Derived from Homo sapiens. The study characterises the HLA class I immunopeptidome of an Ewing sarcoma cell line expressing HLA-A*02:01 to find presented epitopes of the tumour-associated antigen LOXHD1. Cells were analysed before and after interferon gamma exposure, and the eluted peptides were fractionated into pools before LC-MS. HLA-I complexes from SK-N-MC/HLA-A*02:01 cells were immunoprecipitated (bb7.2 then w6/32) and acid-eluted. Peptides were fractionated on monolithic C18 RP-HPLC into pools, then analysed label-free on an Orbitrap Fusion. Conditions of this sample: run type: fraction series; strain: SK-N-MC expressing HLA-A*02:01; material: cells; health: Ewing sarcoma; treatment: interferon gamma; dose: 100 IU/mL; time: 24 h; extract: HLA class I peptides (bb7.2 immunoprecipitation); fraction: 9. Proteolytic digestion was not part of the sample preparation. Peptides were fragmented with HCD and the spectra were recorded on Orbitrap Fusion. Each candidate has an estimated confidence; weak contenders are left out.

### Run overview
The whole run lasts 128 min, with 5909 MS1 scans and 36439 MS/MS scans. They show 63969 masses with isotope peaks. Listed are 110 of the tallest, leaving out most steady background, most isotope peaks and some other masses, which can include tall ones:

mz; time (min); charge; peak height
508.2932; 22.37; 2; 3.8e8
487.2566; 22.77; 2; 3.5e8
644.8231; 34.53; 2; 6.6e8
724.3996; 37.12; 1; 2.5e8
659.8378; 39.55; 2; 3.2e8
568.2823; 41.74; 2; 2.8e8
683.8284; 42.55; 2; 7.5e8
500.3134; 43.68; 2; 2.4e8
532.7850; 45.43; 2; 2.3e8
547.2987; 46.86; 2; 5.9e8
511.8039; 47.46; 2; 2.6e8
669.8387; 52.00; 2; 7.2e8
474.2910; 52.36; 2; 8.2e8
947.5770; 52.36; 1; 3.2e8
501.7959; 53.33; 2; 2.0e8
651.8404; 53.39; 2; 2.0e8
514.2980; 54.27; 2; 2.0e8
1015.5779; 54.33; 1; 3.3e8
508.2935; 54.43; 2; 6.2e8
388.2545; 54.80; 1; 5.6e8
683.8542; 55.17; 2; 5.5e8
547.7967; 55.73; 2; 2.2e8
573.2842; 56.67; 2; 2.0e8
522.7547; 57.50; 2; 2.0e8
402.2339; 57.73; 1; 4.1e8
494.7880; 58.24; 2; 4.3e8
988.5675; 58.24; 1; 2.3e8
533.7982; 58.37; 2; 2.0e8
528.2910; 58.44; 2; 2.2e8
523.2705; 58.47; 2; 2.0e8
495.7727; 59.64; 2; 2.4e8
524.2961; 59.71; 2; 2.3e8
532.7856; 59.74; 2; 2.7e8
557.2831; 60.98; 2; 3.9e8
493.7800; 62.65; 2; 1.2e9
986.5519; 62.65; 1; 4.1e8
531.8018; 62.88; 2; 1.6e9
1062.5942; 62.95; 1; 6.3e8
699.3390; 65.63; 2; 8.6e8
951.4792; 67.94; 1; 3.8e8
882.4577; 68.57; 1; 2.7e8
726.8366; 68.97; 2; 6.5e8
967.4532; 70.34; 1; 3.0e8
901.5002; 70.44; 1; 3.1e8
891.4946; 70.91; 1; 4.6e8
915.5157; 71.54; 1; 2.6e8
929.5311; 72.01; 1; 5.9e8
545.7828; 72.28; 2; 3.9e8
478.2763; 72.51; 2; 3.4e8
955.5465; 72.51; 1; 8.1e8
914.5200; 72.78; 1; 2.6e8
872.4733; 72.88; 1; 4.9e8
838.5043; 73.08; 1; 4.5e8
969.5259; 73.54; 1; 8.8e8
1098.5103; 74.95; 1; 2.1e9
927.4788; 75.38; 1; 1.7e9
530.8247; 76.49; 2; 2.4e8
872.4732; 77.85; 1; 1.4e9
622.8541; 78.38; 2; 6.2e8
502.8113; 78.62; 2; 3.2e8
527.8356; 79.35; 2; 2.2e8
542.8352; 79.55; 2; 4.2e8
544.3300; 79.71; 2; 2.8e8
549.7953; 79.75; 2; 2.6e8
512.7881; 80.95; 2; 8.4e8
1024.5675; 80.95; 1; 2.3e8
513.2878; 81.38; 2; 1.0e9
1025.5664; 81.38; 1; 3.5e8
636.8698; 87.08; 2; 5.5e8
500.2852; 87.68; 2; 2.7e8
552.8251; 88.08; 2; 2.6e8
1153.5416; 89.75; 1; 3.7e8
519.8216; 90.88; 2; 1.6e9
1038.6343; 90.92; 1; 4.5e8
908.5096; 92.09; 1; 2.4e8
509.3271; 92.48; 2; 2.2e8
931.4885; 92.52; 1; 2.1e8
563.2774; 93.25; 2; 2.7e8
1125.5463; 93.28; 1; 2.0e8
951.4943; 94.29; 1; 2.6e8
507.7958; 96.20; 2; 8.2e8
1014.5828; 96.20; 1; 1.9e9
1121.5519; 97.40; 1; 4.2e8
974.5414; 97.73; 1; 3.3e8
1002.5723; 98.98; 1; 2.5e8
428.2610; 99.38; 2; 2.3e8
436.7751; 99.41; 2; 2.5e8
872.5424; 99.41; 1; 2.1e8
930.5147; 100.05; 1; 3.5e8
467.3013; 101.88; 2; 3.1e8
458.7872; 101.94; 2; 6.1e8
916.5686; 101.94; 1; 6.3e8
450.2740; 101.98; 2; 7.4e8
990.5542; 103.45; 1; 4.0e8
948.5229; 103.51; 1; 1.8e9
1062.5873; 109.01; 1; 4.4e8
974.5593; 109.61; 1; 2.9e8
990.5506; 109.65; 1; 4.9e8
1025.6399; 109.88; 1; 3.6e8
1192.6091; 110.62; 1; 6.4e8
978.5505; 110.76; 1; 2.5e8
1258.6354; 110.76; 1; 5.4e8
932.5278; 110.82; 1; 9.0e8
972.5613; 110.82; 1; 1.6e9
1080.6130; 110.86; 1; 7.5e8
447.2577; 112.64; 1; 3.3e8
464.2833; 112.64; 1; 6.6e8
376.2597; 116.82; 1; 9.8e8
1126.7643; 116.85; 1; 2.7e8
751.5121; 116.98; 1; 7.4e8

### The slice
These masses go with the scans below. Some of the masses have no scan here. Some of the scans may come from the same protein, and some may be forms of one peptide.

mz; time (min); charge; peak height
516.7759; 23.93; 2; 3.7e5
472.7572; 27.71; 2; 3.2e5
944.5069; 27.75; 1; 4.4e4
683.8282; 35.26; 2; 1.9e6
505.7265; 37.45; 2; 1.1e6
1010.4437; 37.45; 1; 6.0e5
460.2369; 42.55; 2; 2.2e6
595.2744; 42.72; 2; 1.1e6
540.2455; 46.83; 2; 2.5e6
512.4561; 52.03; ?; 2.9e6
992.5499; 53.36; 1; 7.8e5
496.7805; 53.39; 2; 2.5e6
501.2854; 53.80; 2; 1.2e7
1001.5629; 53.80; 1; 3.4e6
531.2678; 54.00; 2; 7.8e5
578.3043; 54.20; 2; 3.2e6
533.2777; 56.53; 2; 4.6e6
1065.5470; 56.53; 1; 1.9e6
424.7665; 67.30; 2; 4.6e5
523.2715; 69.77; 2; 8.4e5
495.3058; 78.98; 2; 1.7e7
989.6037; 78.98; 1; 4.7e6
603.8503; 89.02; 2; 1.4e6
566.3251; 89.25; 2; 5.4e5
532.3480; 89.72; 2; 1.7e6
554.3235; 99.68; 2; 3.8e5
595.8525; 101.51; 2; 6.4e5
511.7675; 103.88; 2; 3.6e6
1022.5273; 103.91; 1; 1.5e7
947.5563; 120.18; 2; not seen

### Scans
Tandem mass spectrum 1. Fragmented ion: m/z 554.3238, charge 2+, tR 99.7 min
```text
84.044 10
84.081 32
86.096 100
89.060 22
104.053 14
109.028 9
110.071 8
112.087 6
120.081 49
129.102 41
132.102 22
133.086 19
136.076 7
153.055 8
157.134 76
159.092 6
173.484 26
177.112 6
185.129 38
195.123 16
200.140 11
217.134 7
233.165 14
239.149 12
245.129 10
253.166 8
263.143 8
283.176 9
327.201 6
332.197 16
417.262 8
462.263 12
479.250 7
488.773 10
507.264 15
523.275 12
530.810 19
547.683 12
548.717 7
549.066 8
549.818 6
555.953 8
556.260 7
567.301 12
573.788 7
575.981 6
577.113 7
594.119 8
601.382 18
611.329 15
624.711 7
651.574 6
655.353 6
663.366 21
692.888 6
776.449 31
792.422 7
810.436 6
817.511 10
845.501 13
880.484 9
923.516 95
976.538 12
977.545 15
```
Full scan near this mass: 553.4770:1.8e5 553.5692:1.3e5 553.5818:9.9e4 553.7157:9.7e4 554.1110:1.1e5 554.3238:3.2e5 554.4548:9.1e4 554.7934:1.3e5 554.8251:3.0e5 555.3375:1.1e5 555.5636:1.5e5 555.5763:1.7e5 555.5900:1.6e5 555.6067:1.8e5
Peak identities: 132.102 (y_1), 263.143 (y_2), 507.264 (y_4), 663.366 (y_5), 776.449 (y_6), 923.516 (y_7), 462.263 (y_7++), 185.129 (b_2), 332.197 (b_3), 601.382 (b_5), 845.501 (b_7), 976.538 (b_8), 488.773 (b_8++), 157.134 (a_2), 817.511 (a_7), 217.134 (PF-CO internal), 245.129 (PF internal), 417.262 (FIR internal), 86.096 (L/I immonium), 104.053 (M immonium), 112.087 (R-NH3 immonium), 120.081 (F immonium)
Rank 1: ALFIRPFML (very strong)
Protein: ATP-binding cassette sub-family F member 2 (ABCF2, Q9UG63)

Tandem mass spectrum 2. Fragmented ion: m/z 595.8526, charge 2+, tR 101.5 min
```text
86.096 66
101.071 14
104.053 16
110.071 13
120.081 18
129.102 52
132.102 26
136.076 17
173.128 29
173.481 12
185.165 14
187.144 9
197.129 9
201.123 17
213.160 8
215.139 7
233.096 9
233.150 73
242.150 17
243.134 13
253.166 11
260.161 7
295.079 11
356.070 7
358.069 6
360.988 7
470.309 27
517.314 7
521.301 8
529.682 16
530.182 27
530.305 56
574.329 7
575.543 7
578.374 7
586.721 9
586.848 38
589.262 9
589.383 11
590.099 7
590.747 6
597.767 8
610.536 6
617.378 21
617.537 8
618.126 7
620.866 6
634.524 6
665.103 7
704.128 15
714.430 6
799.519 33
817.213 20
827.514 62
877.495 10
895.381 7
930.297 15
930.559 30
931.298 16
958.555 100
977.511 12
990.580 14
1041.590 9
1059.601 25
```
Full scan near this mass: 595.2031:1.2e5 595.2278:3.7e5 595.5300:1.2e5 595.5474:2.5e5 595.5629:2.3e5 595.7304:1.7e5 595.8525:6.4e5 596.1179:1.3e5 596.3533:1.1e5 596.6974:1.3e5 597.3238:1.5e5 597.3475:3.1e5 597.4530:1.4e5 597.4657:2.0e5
Peak identities: 132.102 (y_1), 233.150 (y_2), 574.329 (y_5), 877.495 (y_7), 990.580 (y_8), 201.123 (b_2), 470.309 (b_4), 617.378 (b_5), 714.430 (b_6), 827.514 (b_7), 958.555 (b_8), 1059.601 (b_9), 530.305 (b_9++), 215.139 (y_2-H2O), 1041.590 (b_9-H2O), 521.301 (b_9-H2O++), 173.128 (a_2), 589.383 (a_5), 799.519 (a_7), 930.559 (a_8), 586.848 (precursor-H2O++), 233.096 (MT internal), 86.096 (L/I immonium), 104.053 (M immonium), 120.081 (F immonium)
Rank 1: SLIRFPLMTI (very strong)
Protein: BTB/POZ domain-containing protein 1 (BTBD1, Q9H0C5)

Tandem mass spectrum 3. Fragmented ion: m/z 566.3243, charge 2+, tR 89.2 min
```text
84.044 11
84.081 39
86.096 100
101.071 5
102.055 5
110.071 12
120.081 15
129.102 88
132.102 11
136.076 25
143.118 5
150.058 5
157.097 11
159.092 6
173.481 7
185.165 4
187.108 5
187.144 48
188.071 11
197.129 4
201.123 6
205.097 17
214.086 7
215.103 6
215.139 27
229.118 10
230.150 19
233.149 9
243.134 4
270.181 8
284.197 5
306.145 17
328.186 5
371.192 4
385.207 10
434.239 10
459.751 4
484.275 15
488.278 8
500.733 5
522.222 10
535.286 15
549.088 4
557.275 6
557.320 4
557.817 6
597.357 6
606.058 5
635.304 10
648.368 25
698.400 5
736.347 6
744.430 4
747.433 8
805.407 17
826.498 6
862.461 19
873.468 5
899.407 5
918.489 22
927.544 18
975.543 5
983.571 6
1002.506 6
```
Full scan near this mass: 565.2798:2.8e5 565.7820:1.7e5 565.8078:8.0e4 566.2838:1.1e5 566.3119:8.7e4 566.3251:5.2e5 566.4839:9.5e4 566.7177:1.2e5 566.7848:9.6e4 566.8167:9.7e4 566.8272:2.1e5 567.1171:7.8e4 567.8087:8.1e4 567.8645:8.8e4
Peak identities: 205.097 (y_1), 306.145 (y_2), 434.239 (y_3), 535.286 (y_4), 648.368 (y_5), 747.433 (y_6), 862.461 (y_7), 975.543 (y_8), 488.278 (y_8++), 157.097 (b_2), 270.181 (b_3), 385.207 (b_4), 484.275 (b_5), 597.357 (b_6), 698.400 (b_7), 826.498 (b_8), 927.544 (b_9), 129.102 (a_2), 557.320 (precursor-H2O++), 557.817 (precursor-NH3++), 187.108 (DV-CO internal), 187.144 (IT-CO internal), 197.129 (IT-H2O internal), 201.123 (ID-CO internal), 215.103 (DV internal), 215.139 (IT internal), 229.118 (ID internal), 230.150 (TK internal), 328.186 (VID internal), 84.081 (K-NH3 immonium), 86.096 (L/I immonium), 159.092 (W immonium)
Rank 1: GVIDVITKTW (very strong)
Protein: Solute carrier family 25 member 32 (SLC25A32, Q9H2D1)

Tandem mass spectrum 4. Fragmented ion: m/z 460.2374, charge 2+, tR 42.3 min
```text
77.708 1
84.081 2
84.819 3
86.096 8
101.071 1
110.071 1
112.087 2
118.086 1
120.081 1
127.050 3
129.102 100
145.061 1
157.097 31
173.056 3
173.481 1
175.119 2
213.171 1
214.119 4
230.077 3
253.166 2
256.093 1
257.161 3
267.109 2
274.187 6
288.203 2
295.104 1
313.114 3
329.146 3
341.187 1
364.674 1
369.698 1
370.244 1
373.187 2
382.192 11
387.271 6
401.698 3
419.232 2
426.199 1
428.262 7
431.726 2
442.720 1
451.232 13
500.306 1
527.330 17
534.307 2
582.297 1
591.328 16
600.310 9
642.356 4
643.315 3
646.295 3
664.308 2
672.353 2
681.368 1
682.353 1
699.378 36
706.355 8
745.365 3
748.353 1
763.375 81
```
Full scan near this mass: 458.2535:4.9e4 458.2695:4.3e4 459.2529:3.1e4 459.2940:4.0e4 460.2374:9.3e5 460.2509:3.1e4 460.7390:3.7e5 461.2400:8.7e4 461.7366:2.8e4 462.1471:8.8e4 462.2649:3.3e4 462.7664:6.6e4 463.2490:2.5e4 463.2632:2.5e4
Peak identities: 118.086 (y_1), 274.187 (y_2), 387.271 (y_3), 534.307 (y_4), 591.328 (y_5), 706.355 (y_6), 763.375 (y_7), 382.192 (y_7++), 431.726 (y_8++), 157.097 (b_2), 214.119 (b_3), 329.146 (b_4), 401.698 (b_8++), 257.161 (y_2-NH3), 370.244 (y_3-NH3), 527.330 (y_5-CH4SO), 642.356 (y_6-CH4SO), 699.378 (y_7-CH4SO), 745.365 (y_7-H2O), 373.187 (y_7-H2O++), 129.102 (a_2), 451.232 (precursor-H2O++), 145.061 (GD-CO internal), 173.056 (GD internal), 230.077 (GDG internal), 86.096 (L/I immonium), 112.087 (R-NH3 immonium)
Rank 1: GVGDGM[Oxidation]IRV (very strong)
Protein: Gem-associated protein 5 (GEMIN5, Q8TEQ6)

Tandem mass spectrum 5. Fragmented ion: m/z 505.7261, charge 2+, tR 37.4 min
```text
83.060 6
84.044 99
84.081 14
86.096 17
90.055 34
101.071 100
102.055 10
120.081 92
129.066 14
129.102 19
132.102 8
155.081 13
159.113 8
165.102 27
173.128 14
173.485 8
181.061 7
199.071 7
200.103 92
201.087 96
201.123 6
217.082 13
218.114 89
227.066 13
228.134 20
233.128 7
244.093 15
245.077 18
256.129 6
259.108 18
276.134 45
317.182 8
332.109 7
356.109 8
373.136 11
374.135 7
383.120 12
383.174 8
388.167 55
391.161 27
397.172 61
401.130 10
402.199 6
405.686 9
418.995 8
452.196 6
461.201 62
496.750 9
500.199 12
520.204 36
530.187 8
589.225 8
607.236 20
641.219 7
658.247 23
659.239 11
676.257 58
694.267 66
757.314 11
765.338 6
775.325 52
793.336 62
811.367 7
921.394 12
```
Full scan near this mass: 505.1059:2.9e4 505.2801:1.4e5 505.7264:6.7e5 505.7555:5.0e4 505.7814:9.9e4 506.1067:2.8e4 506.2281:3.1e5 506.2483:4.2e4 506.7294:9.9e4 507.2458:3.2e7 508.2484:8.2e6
Peak identities: 90.055 (y_1), 218.114 (y_2), 317.182 (y_3), 276.134 (b_2), 391.161 (b_3), 520.204 (b_4), 607.236 (b_5), 694.267 (b_6), 793.336 (b_7), 921.394 (b_8), 200.103 (y_2-H2O), 201.087 (y_2-NH3), 259.108 (b_2-NH3), 374.135 (b_3-NH3), 589.225 (b_5-H2O), 676.257 (b_6-H2O), 775.325 (b_7-H2O), 765.338 (a_7), 199.071 (ES-H2O internal), 217.082 (ES internal), 227.066 (DE-H2O internal), 228.134 (VQ internal), 244.093 (QD internal), 245.077 (DE internal), 332.109 (DES internal), 373.136 (QDE internal), 402.199 (SSVQ internal), 84.044 (E-H2O immonium), 101.071 (Q immonium), 102.055 (E immonium), 120.081 (F immonium)
Rank 1: FQDESSVQA (very strong)
Protein: Cytoplasmic polyadenylation element-binding protein 4 (CPEB4, Q17RY0)

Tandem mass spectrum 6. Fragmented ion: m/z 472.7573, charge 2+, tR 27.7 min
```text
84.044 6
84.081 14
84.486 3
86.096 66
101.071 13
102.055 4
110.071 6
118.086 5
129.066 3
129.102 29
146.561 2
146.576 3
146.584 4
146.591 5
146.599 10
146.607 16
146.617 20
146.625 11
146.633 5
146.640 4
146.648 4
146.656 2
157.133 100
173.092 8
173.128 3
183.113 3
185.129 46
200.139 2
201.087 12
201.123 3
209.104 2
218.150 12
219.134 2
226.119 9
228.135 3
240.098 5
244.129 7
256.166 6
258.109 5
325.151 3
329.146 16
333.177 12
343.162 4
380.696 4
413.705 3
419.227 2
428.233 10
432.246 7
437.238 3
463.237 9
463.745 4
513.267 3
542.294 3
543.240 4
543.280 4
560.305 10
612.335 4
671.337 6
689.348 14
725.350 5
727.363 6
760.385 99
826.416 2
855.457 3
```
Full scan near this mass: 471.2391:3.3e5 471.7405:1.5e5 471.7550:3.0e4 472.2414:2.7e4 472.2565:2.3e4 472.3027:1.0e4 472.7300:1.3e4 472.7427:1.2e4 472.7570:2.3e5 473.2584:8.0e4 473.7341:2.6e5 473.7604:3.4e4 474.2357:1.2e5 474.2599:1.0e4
Peak identities: 218.150 (y_2), 333.177 (y_3), 432.246 (y_4), 560.305 (y_5), 689.348 (y_6), 760.385 (y_7), 380.696 (y_7++), 437.238 (y_8++), 185.129 (b_2), 256.166 (b_3), 513.267 (b_5), 612.335 (b_6), 727.363 (b_7), 855.457 (b_8), 428.233 (b_8++), 200.139 (y_2-H2O), 201.123 (y_2-NH3), 542.294 (y_5-H2O), 543.280 (y_5-NH3), 671.337 (y_6-H2O), 419.227 (b_8-H2O++), 157.133 (a_2), 173.092 (AE-CO internal), 201.087 (AE internal), 228.135 (QV internal), 240.098 (EQ-H2O internal), 244.129 (DK internal), 258.109 (EQ internal), 329.146 (AEQ internal), 343.162 (QVD internal), 84.044 (E-H2O immonium), 84.081 (K-NH3 immonium), 86.096 (L/I immonium), 101.071 (Q immonium), 102.055 (E immonium)
Rank 1: AIAEQVDKA (very strong)
Protein: PALM2-AKAP2 fusion protein (PALM2AKAP2, Q9Y2D5)

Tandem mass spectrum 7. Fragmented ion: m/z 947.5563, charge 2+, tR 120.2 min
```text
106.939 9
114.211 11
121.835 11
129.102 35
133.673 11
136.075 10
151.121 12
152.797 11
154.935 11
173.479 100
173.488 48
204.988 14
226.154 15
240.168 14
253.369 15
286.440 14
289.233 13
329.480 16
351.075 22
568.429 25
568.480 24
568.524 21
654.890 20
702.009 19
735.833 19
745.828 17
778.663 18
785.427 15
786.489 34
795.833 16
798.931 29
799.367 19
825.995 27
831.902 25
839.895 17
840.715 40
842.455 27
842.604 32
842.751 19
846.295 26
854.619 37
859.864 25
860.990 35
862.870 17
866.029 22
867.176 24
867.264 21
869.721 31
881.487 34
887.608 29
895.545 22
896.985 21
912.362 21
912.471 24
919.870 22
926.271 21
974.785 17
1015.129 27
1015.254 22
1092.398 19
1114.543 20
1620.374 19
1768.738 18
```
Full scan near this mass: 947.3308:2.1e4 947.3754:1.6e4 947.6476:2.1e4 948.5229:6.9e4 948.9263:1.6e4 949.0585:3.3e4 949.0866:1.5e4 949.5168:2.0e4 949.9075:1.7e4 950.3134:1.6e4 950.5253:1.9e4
Peak identities: nothing assigned
Rank 1: none found

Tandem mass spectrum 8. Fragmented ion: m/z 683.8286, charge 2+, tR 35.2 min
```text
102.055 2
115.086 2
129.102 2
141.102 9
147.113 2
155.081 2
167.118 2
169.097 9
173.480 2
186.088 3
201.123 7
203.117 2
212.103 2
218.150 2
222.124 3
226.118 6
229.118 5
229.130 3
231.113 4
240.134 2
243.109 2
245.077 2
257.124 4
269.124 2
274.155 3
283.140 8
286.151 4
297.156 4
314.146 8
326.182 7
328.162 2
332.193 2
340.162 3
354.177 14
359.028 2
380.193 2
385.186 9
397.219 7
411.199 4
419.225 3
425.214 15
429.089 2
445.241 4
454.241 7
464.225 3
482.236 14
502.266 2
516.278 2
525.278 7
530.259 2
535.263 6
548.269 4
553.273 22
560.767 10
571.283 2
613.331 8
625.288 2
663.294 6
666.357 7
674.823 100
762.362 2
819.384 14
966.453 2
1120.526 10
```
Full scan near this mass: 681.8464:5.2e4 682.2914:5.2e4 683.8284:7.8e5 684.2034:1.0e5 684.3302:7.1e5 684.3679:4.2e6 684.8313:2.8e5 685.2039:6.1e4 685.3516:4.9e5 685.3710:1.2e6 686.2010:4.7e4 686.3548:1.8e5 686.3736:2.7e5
Peak identities: nothing assigned
Rank 1: none found

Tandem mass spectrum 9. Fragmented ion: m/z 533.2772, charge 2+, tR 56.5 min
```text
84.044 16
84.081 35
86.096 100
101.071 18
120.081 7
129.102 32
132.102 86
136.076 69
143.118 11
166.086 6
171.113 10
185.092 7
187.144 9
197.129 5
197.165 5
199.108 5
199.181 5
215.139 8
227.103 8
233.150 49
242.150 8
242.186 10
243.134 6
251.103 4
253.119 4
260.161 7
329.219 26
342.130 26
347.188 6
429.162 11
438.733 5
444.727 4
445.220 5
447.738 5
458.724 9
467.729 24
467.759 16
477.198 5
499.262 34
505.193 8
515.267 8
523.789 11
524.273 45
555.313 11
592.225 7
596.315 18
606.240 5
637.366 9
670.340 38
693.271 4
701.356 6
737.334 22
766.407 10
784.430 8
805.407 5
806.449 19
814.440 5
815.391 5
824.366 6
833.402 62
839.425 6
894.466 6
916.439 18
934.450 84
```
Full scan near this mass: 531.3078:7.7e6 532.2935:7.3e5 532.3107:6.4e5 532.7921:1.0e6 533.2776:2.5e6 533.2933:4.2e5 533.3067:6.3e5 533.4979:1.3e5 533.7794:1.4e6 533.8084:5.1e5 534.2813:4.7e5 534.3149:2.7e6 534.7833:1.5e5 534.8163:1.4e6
Peak identities: 132.102 (y_1), 233.150 (y_2), 737.334 (y_6), 824.366 (y_7), 242.186 (b_2), 329.219 (b_3), 555.313 (b_5), 670.340 (b_6), 833.402 (b_7), 934.450 (b_8), 467.729 (b_8++), 215.139 (y_2-H2O), 815.391 (b_7-H2O), 916.439 (b_8-H2O), 458.724 (b_8-H2O++), 805.407 (a_7), 524.273 (precursor-H2O++), 185.092 (SP internal), 199.108 (PE-CO internal), 227.103 (PE internal), 342.130 (PED internal), 429.162 (SPED internal), 505.193 (PEDY internal), 606.240 (PEDYT internal), 84.044 (E-H2O immonium), 84.081 (K-NH3 immonium), 86.096 (L/I immonium), 136.076 (Y immonium)
Rank 1: KLSPEDYTL (very strong)
Protein: Cathepsin D (CTSD, P07339)

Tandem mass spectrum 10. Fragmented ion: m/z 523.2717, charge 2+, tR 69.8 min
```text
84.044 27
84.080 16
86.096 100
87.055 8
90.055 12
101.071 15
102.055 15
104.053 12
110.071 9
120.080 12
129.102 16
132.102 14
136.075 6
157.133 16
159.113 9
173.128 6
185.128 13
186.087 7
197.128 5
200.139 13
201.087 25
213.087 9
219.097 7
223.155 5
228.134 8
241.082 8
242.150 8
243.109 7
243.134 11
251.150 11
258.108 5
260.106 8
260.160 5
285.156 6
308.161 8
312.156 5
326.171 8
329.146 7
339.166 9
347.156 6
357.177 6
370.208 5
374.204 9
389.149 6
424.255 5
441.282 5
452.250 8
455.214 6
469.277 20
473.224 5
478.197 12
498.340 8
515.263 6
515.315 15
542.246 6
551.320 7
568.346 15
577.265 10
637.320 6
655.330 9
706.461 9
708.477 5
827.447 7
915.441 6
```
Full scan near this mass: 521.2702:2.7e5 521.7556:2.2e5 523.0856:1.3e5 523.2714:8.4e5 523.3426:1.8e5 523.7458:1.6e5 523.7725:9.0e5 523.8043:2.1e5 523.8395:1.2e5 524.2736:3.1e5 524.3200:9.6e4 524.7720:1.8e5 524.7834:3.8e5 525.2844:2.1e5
Peak identities: 90.055 (y_1), 219.097 (y_2), 347.156 (y_3), 478.197 (y_4), 577.265 (y_5), 185.128 (b_2), 370.208 (b_4), 469.277 (b_5), 568.346 (b_6), 827.447 (b_8), 201.087 (y_2-H2O), 329.146 (y_3-H2O), 452.250 (b_5-NH3), 551.320 (b_6-NH3), 157.133 (a_2), 441.282 (a_5), 186.087 (AN internal), 258.108 (QE internal), 260.106 (MQ internal), 285.156 (ANV internal), 389.149 (MQE internal), 84.044 (E-H2O immonium), 86.096 (L/I immonium), 87.055 (N immonium), 101.071 (Q immonium), 102.055 (E immonium), 104.053 (M immonium)
Rank 1: ALANVVMQEA (very strong)
Protein: Condensin-2 complex subunit D3 (NCAPD3, P42695)

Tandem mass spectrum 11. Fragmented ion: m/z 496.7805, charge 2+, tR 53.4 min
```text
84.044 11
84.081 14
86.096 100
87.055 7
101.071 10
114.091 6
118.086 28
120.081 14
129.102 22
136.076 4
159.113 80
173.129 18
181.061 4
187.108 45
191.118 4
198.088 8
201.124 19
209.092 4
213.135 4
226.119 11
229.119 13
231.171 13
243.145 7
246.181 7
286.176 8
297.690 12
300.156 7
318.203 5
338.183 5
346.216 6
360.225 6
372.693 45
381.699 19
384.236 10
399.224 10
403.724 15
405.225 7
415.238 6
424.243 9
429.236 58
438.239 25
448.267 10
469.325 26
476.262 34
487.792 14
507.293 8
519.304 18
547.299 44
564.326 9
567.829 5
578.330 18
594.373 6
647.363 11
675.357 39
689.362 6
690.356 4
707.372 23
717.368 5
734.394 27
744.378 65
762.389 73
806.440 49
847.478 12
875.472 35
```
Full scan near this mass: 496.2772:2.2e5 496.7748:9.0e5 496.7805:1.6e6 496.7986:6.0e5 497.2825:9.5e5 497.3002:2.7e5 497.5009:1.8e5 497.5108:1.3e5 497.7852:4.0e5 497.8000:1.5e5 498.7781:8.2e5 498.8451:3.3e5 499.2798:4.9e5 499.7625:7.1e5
Peak identities: 118.086 (y_1), 231.171 (y_2), 318.203 (y_3), 405.225 (b_3), 476.262 (b_4), 547.299 (b_5), 675.357 (b_6), 338.183 (b_6++), 762.389 (b_7), 381.699 (b_7++), 875.472 (b_8), 438.239 (b_8++), 429.236 (y_4-NH3), 744.378 (b_7-H2O), 372.693 (b_7-H2O++), 448.267 (a_4), 519.304 (a_5), 647.363 (a_6), 734.394 (a_7), 847.478 (a_8), 173.129 (SL-CO internal), 201.124 (SL internal), 84.044 (Q-NH3 immonium), 86.096 (L/I immonium), 101.071 (Q immonium), 120.081 (F immonium)
Rank 1: RTFAAQSLV (very strong)
Protein: Condensin-2 complex subunit D3 (NCAPD3, P42695)

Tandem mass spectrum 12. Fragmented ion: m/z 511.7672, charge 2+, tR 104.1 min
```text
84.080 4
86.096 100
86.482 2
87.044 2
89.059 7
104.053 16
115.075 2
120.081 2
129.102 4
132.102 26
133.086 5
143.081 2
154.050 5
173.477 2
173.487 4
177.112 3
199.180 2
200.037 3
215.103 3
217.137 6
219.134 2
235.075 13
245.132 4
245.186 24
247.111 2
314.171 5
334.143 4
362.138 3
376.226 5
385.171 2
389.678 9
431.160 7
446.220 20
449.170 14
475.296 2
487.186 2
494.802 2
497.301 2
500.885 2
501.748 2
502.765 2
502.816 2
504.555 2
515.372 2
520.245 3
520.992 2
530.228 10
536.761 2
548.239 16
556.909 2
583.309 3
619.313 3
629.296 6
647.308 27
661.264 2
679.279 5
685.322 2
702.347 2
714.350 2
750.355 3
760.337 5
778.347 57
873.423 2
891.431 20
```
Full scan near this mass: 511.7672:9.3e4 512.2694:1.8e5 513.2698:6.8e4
Peak identities: 132.102 (y_1), 245.186 (y_2), 376.226 (y_3), 475.296 (y_4), 235.075 (b_2), 334.143 (b_3), 449.170 (b_4), 548.239 (b_5), 647.308 (b_6), 778.347 (b_7), 891.431 (b_8), 385.171 (b_4-CH4SO), 431.160 (b_4-H2O), 530.228 (b_5-H2O), 583.309 (b_6-CH4SO), 629.296 (b_6-H2O), 714.350 (b_7-CH4SO), 760.337 (b_7-H2O), 873.423 (b_8-H2O), 520.245 (a_5), 619.313 (a_6), 750.355 (a_7), 502.765 (precursor-H2O++), 215.103 (VD internal), 217.137 (ML-CO internal), 245.132 (ML internal), 247.111 (M[Oxidation]V internal), 314.171 (VDV internal), 362.138 (M[Oxidation]VD internal), 86.096 (L/I immonium), 104.053 (M immonium)
Rank 1: SM[Oxidation]VDVVMLL (very strong)
Protein: Large proline-rich protein BAG6 (BAG6, P46379)

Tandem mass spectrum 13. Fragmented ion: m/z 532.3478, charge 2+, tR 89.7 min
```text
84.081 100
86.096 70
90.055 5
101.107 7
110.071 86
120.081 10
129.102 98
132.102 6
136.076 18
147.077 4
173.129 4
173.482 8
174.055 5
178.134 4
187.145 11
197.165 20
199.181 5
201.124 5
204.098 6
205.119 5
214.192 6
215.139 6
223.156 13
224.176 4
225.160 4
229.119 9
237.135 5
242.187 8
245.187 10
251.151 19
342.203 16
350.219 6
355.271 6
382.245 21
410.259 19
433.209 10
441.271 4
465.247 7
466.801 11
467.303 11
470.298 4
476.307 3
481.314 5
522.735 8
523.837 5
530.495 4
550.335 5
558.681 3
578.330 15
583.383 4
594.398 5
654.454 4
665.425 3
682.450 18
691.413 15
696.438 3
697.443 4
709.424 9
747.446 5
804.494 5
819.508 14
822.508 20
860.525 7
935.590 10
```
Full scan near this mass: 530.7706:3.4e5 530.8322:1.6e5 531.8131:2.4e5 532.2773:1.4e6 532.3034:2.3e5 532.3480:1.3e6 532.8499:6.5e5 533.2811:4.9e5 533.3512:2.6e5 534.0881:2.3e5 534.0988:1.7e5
Peak identities: 132.102 (y_1), 245.187 (y_2), 382.245 (y_3), 481.314 (y_4), 594.398 (y_5), 709.424 (y_6), 822.508 (y_7), 935.590 (y_8), 242.187 (b_2), 355.271 (b_3), 470.298 (b_4), 583.383 (b_5), 682.450 (b_6), 819.508 (b_7), 410.259 (b_7++), 466.801 (b_8++), 691.413 (y_6-H2O), 804.494 (y_7-H2O), 224.176 (b_2-H2O), 225.160 (b_2-NH3), 665.425 (b_6-NH3), 101.107 (a_1), 214.192 (a_2), 654.454 (a_6), 523.837 (precursor-NH3++), 201.124 (ID-CO internal), 223.156 (HL-CO internal), 229.119 (ID internal), 237.135 (VH internal), 251.151 (HL internal), 342.203 (IID internal), 350.219 (LVH internal), 441.271 (IDLV internal), 465.247 (DLVH internal), 84.081 (K-NH3 immonium), 86.096 (L/I immonium), 110.071 (H immonium), 467.303 (b_8++ isotope)
Rank 1: KIIDLVHLL (very strong)
Protein: Melanoma-associated antigen 11 (MAGEA11, P43364)

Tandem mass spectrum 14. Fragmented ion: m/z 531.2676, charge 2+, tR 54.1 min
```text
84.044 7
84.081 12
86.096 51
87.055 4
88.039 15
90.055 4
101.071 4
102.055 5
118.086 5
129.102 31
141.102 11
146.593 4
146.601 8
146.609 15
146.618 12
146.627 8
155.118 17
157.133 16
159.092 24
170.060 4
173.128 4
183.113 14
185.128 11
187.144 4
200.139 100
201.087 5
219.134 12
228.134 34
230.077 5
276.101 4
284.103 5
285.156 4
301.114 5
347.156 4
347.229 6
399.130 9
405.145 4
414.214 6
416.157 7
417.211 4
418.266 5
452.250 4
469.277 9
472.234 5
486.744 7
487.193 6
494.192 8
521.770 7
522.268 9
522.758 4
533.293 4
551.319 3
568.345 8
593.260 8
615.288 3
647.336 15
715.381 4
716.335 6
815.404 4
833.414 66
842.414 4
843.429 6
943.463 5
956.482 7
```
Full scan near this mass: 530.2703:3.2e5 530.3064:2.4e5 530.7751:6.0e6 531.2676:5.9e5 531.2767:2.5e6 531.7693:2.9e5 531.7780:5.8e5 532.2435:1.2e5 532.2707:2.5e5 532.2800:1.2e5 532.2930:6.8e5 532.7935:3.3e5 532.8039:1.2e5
Against scan 10, the neutral mass is about 15.99 Da heavier. Shared peaks include that scan's b_2, b_5, b_6, y_1 and y_3. Moved by the same mass: scan 10's y_4 to 494.192, y_5 to 593.260.
Peak identities: 90.055 (y_1), 347.156 (y_3), 494.192 (y_4), 593.260 (y_5), 185.128 (b_2), 469.277 (b_5), 568.345 (b_6), 715.381 (b_7), 201.087 (y_2-H2O), 452.250 (b_5-NH3), 551.319 (b_6-NH3), 157.133 (a_2), 522.268 (precursor-H2O++), 522.758 (precursor-NH3++), 285.156 (ANV internal), 405.145 (M[Oxidation]QE internal), 84.044 (E-H2O immonium), 86.096 (L/I immonium), 87.055 (N immonium), 101.071 (Q immonium), 102.055 (E immonium)
Rank 1: ALANVVM[Oxidation]QEA (very strong)
Protein: Condensin-2 complex subunit D3 (NCAPD3, P42695)
Likely co-fragmented peptide: NIWNDAKTV, charge 2, m/z 530.78; its peaks: 118.086 (y_1), 219.134 (y_2), 228.134 (b_2), 347.229 (y_3), 414.214 (b_3), 418.266 (y_4), 533.293 (y_5), 647.336 (y_6), 833.414 (y_7), 842.414 (b_7), 943.463 (b_8)

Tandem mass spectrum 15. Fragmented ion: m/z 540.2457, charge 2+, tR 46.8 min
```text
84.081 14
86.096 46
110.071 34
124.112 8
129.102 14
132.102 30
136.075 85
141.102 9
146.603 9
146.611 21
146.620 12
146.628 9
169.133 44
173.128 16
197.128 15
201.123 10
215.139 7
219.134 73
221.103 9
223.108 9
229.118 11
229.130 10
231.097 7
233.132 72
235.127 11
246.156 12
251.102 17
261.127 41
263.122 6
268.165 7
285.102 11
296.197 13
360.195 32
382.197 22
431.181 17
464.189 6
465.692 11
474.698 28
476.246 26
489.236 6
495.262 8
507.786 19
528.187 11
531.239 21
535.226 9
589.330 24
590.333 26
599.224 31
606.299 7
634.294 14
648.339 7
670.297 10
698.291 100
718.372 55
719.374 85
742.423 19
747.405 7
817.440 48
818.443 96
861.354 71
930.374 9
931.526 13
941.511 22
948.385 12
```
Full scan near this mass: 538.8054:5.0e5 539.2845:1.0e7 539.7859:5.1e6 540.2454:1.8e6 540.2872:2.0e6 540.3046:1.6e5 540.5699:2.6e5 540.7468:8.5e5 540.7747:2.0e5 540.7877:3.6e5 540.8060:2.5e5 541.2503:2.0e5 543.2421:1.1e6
Peak identities: 132.102 (y_1), 219.134 (y_2), 382.197 (y_3), 285.102 (b_2), 528.187 (b_4), 599.224 (b_5), 698.291 (b_6), 861.354 (b_7), 431.181 (b_7++), 948.385 (b_8), 474.698 (b_8++), 201.123 (y_2-H2O), 221.103 (b_2-CH4SO), 464.189 (b_4-CH4SO), 535.226 (b_5-CH4SO), 634.294 (b_6-CH4SO), 930.374 (b_8-H2O), 465.692 (b_8-H2O++), 670.297 (a_6), 531.239 (precursor-H2O++), 86.096 (L/I immonium), 110.071 (H immonium), 136.075 (Y immonium)
Rank 1: HM[Oxidation]QDAVYSL (very strong)
Protein: Lipid scramblase CLPTM1L (CLPTM1L, Q96KA5)
Likely co-fragmented peptide: M[Oxidation]LVEITERA, charge 2, m/z 539.28; its peaks: 246.156 (y_2), 261.127 (b_2), 360.195 (b_3), 476.246 (y_4), 489.236 (b_4), 589.330 (y_5), 718.372 (y_6), 817.440 (y_7)

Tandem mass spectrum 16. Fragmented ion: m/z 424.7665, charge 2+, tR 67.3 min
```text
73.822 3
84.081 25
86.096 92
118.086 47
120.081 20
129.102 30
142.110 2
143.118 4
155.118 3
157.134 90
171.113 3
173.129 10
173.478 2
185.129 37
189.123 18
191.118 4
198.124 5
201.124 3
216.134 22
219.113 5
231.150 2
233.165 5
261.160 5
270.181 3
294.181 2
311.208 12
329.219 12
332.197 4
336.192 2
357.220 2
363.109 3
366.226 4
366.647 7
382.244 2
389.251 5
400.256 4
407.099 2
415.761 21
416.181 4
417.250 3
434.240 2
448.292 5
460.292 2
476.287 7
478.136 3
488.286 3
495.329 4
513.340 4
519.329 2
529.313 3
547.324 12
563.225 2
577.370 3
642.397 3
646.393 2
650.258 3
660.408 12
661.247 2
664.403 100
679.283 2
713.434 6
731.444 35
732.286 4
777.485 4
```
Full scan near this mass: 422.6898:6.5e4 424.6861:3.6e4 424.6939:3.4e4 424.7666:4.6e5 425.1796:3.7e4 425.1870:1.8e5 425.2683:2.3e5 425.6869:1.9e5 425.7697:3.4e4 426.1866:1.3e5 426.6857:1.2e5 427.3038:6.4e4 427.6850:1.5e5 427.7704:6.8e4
Peak identities: 118.086 (y_1), 189.123 (y_2), 336.192 (y_3), 577.370 (y_5), 664.403 (y_6), 777.485 (y_7), 389.251 (y_7++), 185.129 (b_2), 400.256 (b_4), 513.340 (b_5), 660.408 (b_6), 731.444 (b_7), 366.226 (b_7++), 171.113 (y_2-H2O), 646.393 (y_6-H2O), 382.244 (b_4-H2O), 495.329 (b_5-H2O), 642.397 (b_6-H2O), 713.434 (b_7-H2O), 357.220 (b_7-H2O++), 157.134 (a_2), 415.761 (precursor-H2O++), 173.129 (LS-CO internal), 191.118 (FA-CO internal), 198.124 (SK-H2O internal), 201.124 (LS internal), 216.134 (SK internal), 219.113 (FA internal), 233.165 (IF-CO internal), 261.160 (IF internal), 311.208 (LSK-H2O internal), 329.219 (LSK internal), 332.197 (IFA internal), 460.292 (KIFA internal), 476.287 (SKIF internal), 84.081 (K-NH3 immonium), 86.096 (L/I immonium), 120.081 (F immonium)
Rank 1: ALSKIFAV (strong)
Protein: Solute carrier family 25 member 32 (SLC25A32, Q9H2D1)

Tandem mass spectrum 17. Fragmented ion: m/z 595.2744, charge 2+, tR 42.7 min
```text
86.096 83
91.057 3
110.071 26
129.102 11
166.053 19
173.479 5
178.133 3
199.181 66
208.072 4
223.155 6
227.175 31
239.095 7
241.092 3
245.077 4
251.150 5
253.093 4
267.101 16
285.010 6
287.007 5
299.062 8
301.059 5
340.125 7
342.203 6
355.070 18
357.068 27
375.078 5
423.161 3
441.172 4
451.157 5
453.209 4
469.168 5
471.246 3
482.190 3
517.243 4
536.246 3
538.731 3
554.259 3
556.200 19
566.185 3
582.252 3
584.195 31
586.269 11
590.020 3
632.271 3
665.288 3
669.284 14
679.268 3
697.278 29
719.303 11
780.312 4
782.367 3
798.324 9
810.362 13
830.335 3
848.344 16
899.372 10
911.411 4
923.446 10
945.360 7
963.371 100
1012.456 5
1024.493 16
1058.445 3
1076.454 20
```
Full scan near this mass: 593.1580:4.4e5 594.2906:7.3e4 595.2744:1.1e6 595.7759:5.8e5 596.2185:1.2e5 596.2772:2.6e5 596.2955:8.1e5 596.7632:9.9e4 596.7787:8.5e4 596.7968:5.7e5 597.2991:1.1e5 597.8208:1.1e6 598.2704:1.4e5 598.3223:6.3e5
Peak identities: 166.053 (y_1), 267.101 (y_2), 517.243 (y_4), 632.271 (y_5), 719.303 (y_6), 848.344 (y_7), 963.371 (y_8), 482.190 (y_8++), 1076.454 (y_9), 538.731 (y_9++), 227.175 (b_2), 342.203 (b_3), 471.246 (b_4), 810.362 (b_7), 923.446 (b_8), 1024.493 (b_9), 830.335 (y_7-H2O), 899.372 (y_8-CH4SO), 945.360 (y_8-H2O), 1012.456 (y_9-CH4SO), 1058.445 (y_9-H2O), 199.181 (a_2), 782.367 (a_7), 586.269 (precursor-H2O++), 223.155 (HI-CO internal), 245.077 (DE internal), 251.150 (HI internal), 253.093 (DH internal), 340.125 (SDH internal), 453.209 (SDHI internal), 469.168 (ESDH internal), 86.096 (L/I immonium), 110.071 (H immonium)
Rank 1: ILDESDHITM[Oxidation] (very strong)
Protein: Serine/threonine-protein kinase RIO2 (RIOK2, Q9BVS4)

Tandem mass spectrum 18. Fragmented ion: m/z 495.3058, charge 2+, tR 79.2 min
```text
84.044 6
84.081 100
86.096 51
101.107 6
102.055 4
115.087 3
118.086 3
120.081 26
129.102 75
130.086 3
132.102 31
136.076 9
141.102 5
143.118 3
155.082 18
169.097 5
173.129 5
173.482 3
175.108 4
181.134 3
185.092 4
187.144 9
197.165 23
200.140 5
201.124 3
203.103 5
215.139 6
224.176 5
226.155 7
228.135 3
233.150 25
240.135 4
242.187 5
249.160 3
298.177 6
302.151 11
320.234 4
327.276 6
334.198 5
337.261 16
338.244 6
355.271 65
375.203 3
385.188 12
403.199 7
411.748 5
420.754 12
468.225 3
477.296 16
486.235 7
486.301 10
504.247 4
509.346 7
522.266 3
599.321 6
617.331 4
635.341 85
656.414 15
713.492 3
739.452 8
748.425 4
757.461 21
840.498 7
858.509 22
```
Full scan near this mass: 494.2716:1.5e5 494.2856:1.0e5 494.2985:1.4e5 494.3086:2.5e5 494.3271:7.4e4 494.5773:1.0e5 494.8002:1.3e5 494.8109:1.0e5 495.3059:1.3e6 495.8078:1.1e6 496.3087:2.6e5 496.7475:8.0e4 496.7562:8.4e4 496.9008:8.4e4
Peak identities: 132.102 (y_1), 233.150 (y_2), 334.198 (y_3), 635.341 (y_6), 748.425 (y_7), 242.187 (b_2), 355.271 (b_3), 509.346 (b_5), 656.414 (b_6), 757.461 (b_7), 858.509 (b_8), 215.139 (y_2-H2O), 617.331 (y_6-H2O), 224.176 (b_2-H2O), 337.261 (b_3-H2O), 338.244 (b_3-NH3), 739.452 (b_7-H2O), 840.498 (b_8-H2O), 420.754 (b_8-H2O++), 101.107 (a_1), 327.276 (a_3), 486.301 (precursor-H2O++), 155.082 (PG internal), 175.108 (TT-CO internal), 185.092 (TT-H2O internal), 203.103 (TT internal), 302.151 (PGF internal), 403.199 (PGFT internal), 504.247 (PGFTT internal), 84.081 (K-NH3 immonium), 86.096 (L/I immonium), 120.081 (F immonium)
Rank 1: KLLPGFTTL (very strong)
Protein: Bromodomain-containing protein 9 (BRD9, Q9H8M2)

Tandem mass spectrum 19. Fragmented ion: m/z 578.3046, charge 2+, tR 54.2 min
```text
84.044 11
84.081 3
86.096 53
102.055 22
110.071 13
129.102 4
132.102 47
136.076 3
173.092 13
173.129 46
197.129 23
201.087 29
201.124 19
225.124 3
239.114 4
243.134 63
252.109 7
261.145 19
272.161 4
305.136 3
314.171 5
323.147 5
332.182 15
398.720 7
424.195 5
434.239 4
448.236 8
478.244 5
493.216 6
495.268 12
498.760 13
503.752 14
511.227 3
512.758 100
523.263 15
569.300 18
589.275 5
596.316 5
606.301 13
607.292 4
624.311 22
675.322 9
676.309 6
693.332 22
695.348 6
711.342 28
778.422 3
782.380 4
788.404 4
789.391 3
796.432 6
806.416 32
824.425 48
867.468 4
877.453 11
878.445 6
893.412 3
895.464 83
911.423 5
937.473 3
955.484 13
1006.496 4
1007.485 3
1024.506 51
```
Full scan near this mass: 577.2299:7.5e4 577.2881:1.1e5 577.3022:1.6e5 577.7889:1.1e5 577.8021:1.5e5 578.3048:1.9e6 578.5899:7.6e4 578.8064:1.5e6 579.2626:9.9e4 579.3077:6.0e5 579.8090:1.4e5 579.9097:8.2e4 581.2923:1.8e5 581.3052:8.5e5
Peak identities: 132.102 (y_1), 261.145 (y_2), 332.182 (y_3), 955.484 (y_9), 478.244 (y_9++), 201.124 (b_2), 272.161 (b_3), 523.263 (b_5), 624.311 (b_6), 711.342 (b_7), 824.425 (b_8), 895.464 (b_9), 448.236 (b_9++), 1024.506 (b_10), 512.758 (b_10++), 243.134 (y_2-H2O), 314.171 (y_3-H2O), 937.473 (y_9-H2O), 606.301 (b_6-H2O), 693.332 (b_7-H2O), 806.416 (b_8-H2O), 877.453 (b_9-H2O), 878.445 (b_9-NH3), 1006.496 (b_10-H2O), 1007.485 (b_10-NH3), 503.752 (b_10-H2O++), 173.129 (a_2), 495.268 (a_5), 596.316 (a_6), 796.432 (a_8), 867.468 (a_9), 569.300 (precursor-H2O++), 173.092 (AE-CO internal), 201.087 (AE internal), 239.114 (HT internal), 252.109 (NH internal), 323.147 (ANH internal), 424.195 (ANHT internal), 84.044 (E-H2O immonium), 86.096 (L/I immonium), 102.055 (E immonium), 110.071 (H immonium)
Rank 1: SLANHTSIAEL (very strong)
Protein: Vacuolar protein sorting-associated protein 33A (VPS33A, Q96AX1)

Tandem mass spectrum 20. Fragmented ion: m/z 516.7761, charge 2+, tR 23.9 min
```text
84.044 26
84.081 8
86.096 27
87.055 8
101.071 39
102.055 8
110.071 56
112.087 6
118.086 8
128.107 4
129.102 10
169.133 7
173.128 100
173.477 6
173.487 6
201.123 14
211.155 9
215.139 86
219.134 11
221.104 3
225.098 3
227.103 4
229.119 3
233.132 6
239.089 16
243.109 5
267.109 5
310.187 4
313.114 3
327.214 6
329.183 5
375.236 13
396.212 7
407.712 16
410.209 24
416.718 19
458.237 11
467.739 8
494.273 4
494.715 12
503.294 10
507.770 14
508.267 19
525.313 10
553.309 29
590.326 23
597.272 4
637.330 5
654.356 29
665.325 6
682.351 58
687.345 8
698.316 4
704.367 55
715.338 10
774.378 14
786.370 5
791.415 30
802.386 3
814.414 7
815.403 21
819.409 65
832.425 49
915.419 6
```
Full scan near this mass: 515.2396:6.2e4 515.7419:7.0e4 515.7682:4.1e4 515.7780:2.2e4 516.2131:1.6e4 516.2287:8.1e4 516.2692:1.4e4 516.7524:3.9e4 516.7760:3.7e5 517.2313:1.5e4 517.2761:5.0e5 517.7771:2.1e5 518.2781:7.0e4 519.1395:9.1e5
Peak identities: 118.086 (y_1), 219.134 (y_2), 375.236 (y_3), 503.294 (y_4), 590.326 (y_5), 704.367 (y_6), 832.425 (y_7), 416.718 (y_7++), 201.123 (b_2), 329.183 (b_3), 814.414 (b_7), 407.712 (b_7++), 458.237 (b_8++), 687.345 (y_6-NH3), 815.403 (y_7-NH3), 173.128 (a_2), 507.770 (precursor-H2O++), 508.267 (precursor-NH3++), 84.044 (Q-NH3 immonium), 86.096 (L/I immonium), 87.055 (N immonium), 101.071 (Q immonium), 112.087 (R-NH3 immonium)
Rank 1: SLQNSQRTV (very strong)
Protein: Gem-associated protein 5 (GEMIN5, Q8TEQ6)
Likely co-fragmented peptide: RVAPEEHPV, charge 2, m/z 517.28; its peaks: 215.139 (y_2), 327.214 (b_3), 553.309 (b_5), 682.351 (b_6), 819.409 (b_7)

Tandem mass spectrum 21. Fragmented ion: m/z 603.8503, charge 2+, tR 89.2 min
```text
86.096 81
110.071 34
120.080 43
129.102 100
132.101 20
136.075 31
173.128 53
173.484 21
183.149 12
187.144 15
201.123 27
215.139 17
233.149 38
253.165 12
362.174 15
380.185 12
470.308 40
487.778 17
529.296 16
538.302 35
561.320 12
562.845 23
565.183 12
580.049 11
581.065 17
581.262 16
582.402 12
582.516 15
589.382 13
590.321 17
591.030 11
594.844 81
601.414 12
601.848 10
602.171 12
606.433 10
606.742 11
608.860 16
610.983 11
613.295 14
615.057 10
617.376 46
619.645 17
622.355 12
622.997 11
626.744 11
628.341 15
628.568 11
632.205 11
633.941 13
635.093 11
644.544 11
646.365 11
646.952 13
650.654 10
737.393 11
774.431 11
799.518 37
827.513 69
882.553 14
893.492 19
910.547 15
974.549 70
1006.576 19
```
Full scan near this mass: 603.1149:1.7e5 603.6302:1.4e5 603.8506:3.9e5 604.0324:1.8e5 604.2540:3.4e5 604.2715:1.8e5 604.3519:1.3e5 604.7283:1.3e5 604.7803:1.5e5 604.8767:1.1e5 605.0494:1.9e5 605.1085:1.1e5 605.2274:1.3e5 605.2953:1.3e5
Relative to scan 2, this peptide measures about 16.00 Da heavier. Recurring here: that scan's b_2, b_4, b_5, b_7, y_1 and y_2. Shifted by that mass, divided by the ion's charge: that scan's b_8 to 974.549, b_9++ to 538.302, y_5 to 590.321, y_7 to 893.492, y_8 to 1006.576.
Peak identities: 132.101 (y_1), 233.149 (y_2), 380.185 (y_3), 590.321 (y_5), 737.393 (y_6), 893.492 (y_7), 1006.576 (y_8), 201.123 (b_2), 470.308 (b_4), 617.376 (b_5), 827.513 (b_7), 974.549 (b_8), 487.778 (b_8++), 538.302 (b_9++), 215.139 (y_2-H2O), 362.174 (y_3-H2O), 910.547 (b_8-CH4SO), 529.296 (b_9-H2O++), 173.128 (a_2), 589.382 (a_5), 799.518 (a_7), 594.844 (precursor-H2O++), 86.096 (L/I immonium), 120.080 (F immonium)
Rank 1: SLIRFPLM[Oxidation]TI (very strong)
Protein: BTB/POZ domain-containing protein 1 (BTBD1, Q9H0C5)

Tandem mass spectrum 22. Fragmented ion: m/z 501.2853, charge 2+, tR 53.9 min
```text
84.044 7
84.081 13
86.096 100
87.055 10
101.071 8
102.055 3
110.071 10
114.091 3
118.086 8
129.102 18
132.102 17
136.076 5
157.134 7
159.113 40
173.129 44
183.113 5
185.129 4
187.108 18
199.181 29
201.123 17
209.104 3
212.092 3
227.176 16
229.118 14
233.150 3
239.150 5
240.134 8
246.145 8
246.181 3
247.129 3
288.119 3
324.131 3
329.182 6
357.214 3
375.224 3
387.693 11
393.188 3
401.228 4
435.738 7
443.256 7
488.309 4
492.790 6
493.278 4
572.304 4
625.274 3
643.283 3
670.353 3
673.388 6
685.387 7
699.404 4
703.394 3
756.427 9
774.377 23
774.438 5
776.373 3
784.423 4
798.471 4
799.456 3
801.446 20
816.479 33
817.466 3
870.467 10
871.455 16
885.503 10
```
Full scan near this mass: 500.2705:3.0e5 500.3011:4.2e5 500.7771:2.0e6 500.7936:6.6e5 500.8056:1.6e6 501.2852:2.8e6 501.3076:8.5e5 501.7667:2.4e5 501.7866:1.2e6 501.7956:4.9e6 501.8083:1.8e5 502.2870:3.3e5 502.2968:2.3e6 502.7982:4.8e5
Peak identities: 132.102 (y_1), 246.145 (y_2), 673.388 (y_6), 801.446 (y_7), 401.228 (y_7++), 201.123 (b_2), 329.182 (b_3), 572.304 (b_5), 685.387 (b_6), 756.427 (b_7), 870.467 (b_8), 435.738 (b_8++), 114.091 (y_1-H2O), 229.118 (y_2-NH3), 784.423 (y_7-NH3), 183.113 (b_2-H2O), 173.129 (a_2), 157.134 (LA-CO internal), 185.129 (LA internal), 357.214 (KDL internal), 84.044 (Q-NH3 immonium), 84.081 (K-NH3 immonium), 86.096 (L/I immonium), 87.055 (N immonium), 101.071 (Q immonium)
Rank 1: SIQKDLANI (very strong)
Protein: Vigilin (HDLBP, Q00341)

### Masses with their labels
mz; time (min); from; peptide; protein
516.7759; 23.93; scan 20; SLQNSQRTV; GEMIN5
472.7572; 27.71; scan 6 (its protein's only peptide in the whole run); AIAEQVDKA; PALM2AKAP2 (rests on one peptide)
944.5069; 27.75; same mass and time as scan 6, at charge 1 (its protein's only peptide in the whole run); AIAEQVDKA; PALM2AKAP2 (rests on one peptide)
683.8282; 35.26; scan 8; not assigned; -
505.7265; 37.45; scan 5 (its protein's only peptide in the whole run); FQDESSVQA; CPEB4 (rests on one peptide)
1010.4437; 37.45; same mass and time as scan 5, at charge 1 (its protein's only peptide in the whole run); FQDESSVQA; CPEB4 (rests on one peptide)
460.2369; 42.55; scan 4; GVGDGM[Oxidation]IRV; GEMIN5
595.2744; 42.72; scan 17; ILDESDHITM[Oxidation]; RIOK2
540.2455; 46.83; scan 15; HM[Oxidation]QDAVYSL; CLPTM1L
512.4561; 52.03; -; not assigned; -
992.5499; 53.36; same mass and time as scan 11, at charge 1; RTFAAQSLV; NCAPD3
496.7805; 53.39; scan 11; RTFAAQSLV; NCAPD3
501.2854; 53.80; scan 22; SIQKDLANI; HDLBP
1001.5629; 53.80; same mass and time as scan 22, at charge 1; SIQKDLANI; HDLBP
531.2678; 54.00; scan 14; ALANVVM[Oxidation]QEA; NCAPD3
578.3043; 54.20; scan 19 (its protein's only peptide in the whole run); SLANHTSIAEL; VPS33A (rests on one peptide)
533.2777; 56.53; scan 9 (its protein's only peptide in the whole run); KLSPEDYTL; CTSD (rests on one peptide)
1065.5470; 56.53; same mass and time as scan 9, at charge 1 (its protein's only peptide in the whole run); KLSPEDYTL; CTSD (rests on one peptide)
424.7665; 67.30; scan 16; ALSKIFAV; SLC25A32
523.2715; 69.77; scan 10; ALANVVMQEA; NCAPD3
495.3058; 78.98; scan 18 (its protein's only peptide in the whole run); KLLPGFTTL; BRD9 (rests on one peptide)
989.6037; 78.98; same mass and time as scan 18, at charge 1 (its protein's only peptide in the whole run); KLLPGFTTL; BRD9 (rests on one peptide)
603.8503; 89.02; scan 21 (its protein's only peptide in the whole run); SLIRFPLM[Oxidation]TI; BTBD1 (rests on one peptide)
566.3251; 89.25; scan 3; GVIDVITKTW; SLC25A32
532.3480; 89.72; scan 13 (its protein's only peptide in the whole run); KIIDLVHLL; MAGEA11 (rests on one peptide)
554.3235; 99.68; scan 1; ALFIRPFML; ABCF2
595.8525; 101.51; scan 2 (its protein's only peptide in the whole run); SLIRFPLMTI; BTBD1 (rests on one peptide)
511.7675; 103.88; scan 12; SM[Oxidation]VDVVMLL; BAG6
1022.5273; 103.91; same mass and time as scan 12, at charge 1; SM[Oxidation]VDVVMLL; BAG6
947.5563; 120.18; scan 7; not assigned; -

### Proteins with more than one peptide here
- Scans 3 and 16: 2 peptides of Solute carrier family 25 member 32 (SLC25A32, Q9H2D1). These scans cover residues 232-239 and 261-270 of its 315 residues.
- Scans 4 and 20: 2 peptides of Gem-associated protein 5 (GEMIN5, Q8TEQ6). These scans cover residues 398-406 and 1366-1374 of its 1508 residues.
- Scans 10, 11 and 14: 2 peptides of Condensin-2 complex subunit D3 (NCAPD3, P42695). These scans cover residues 371-379 and 1175-1184 of its 1498 residues.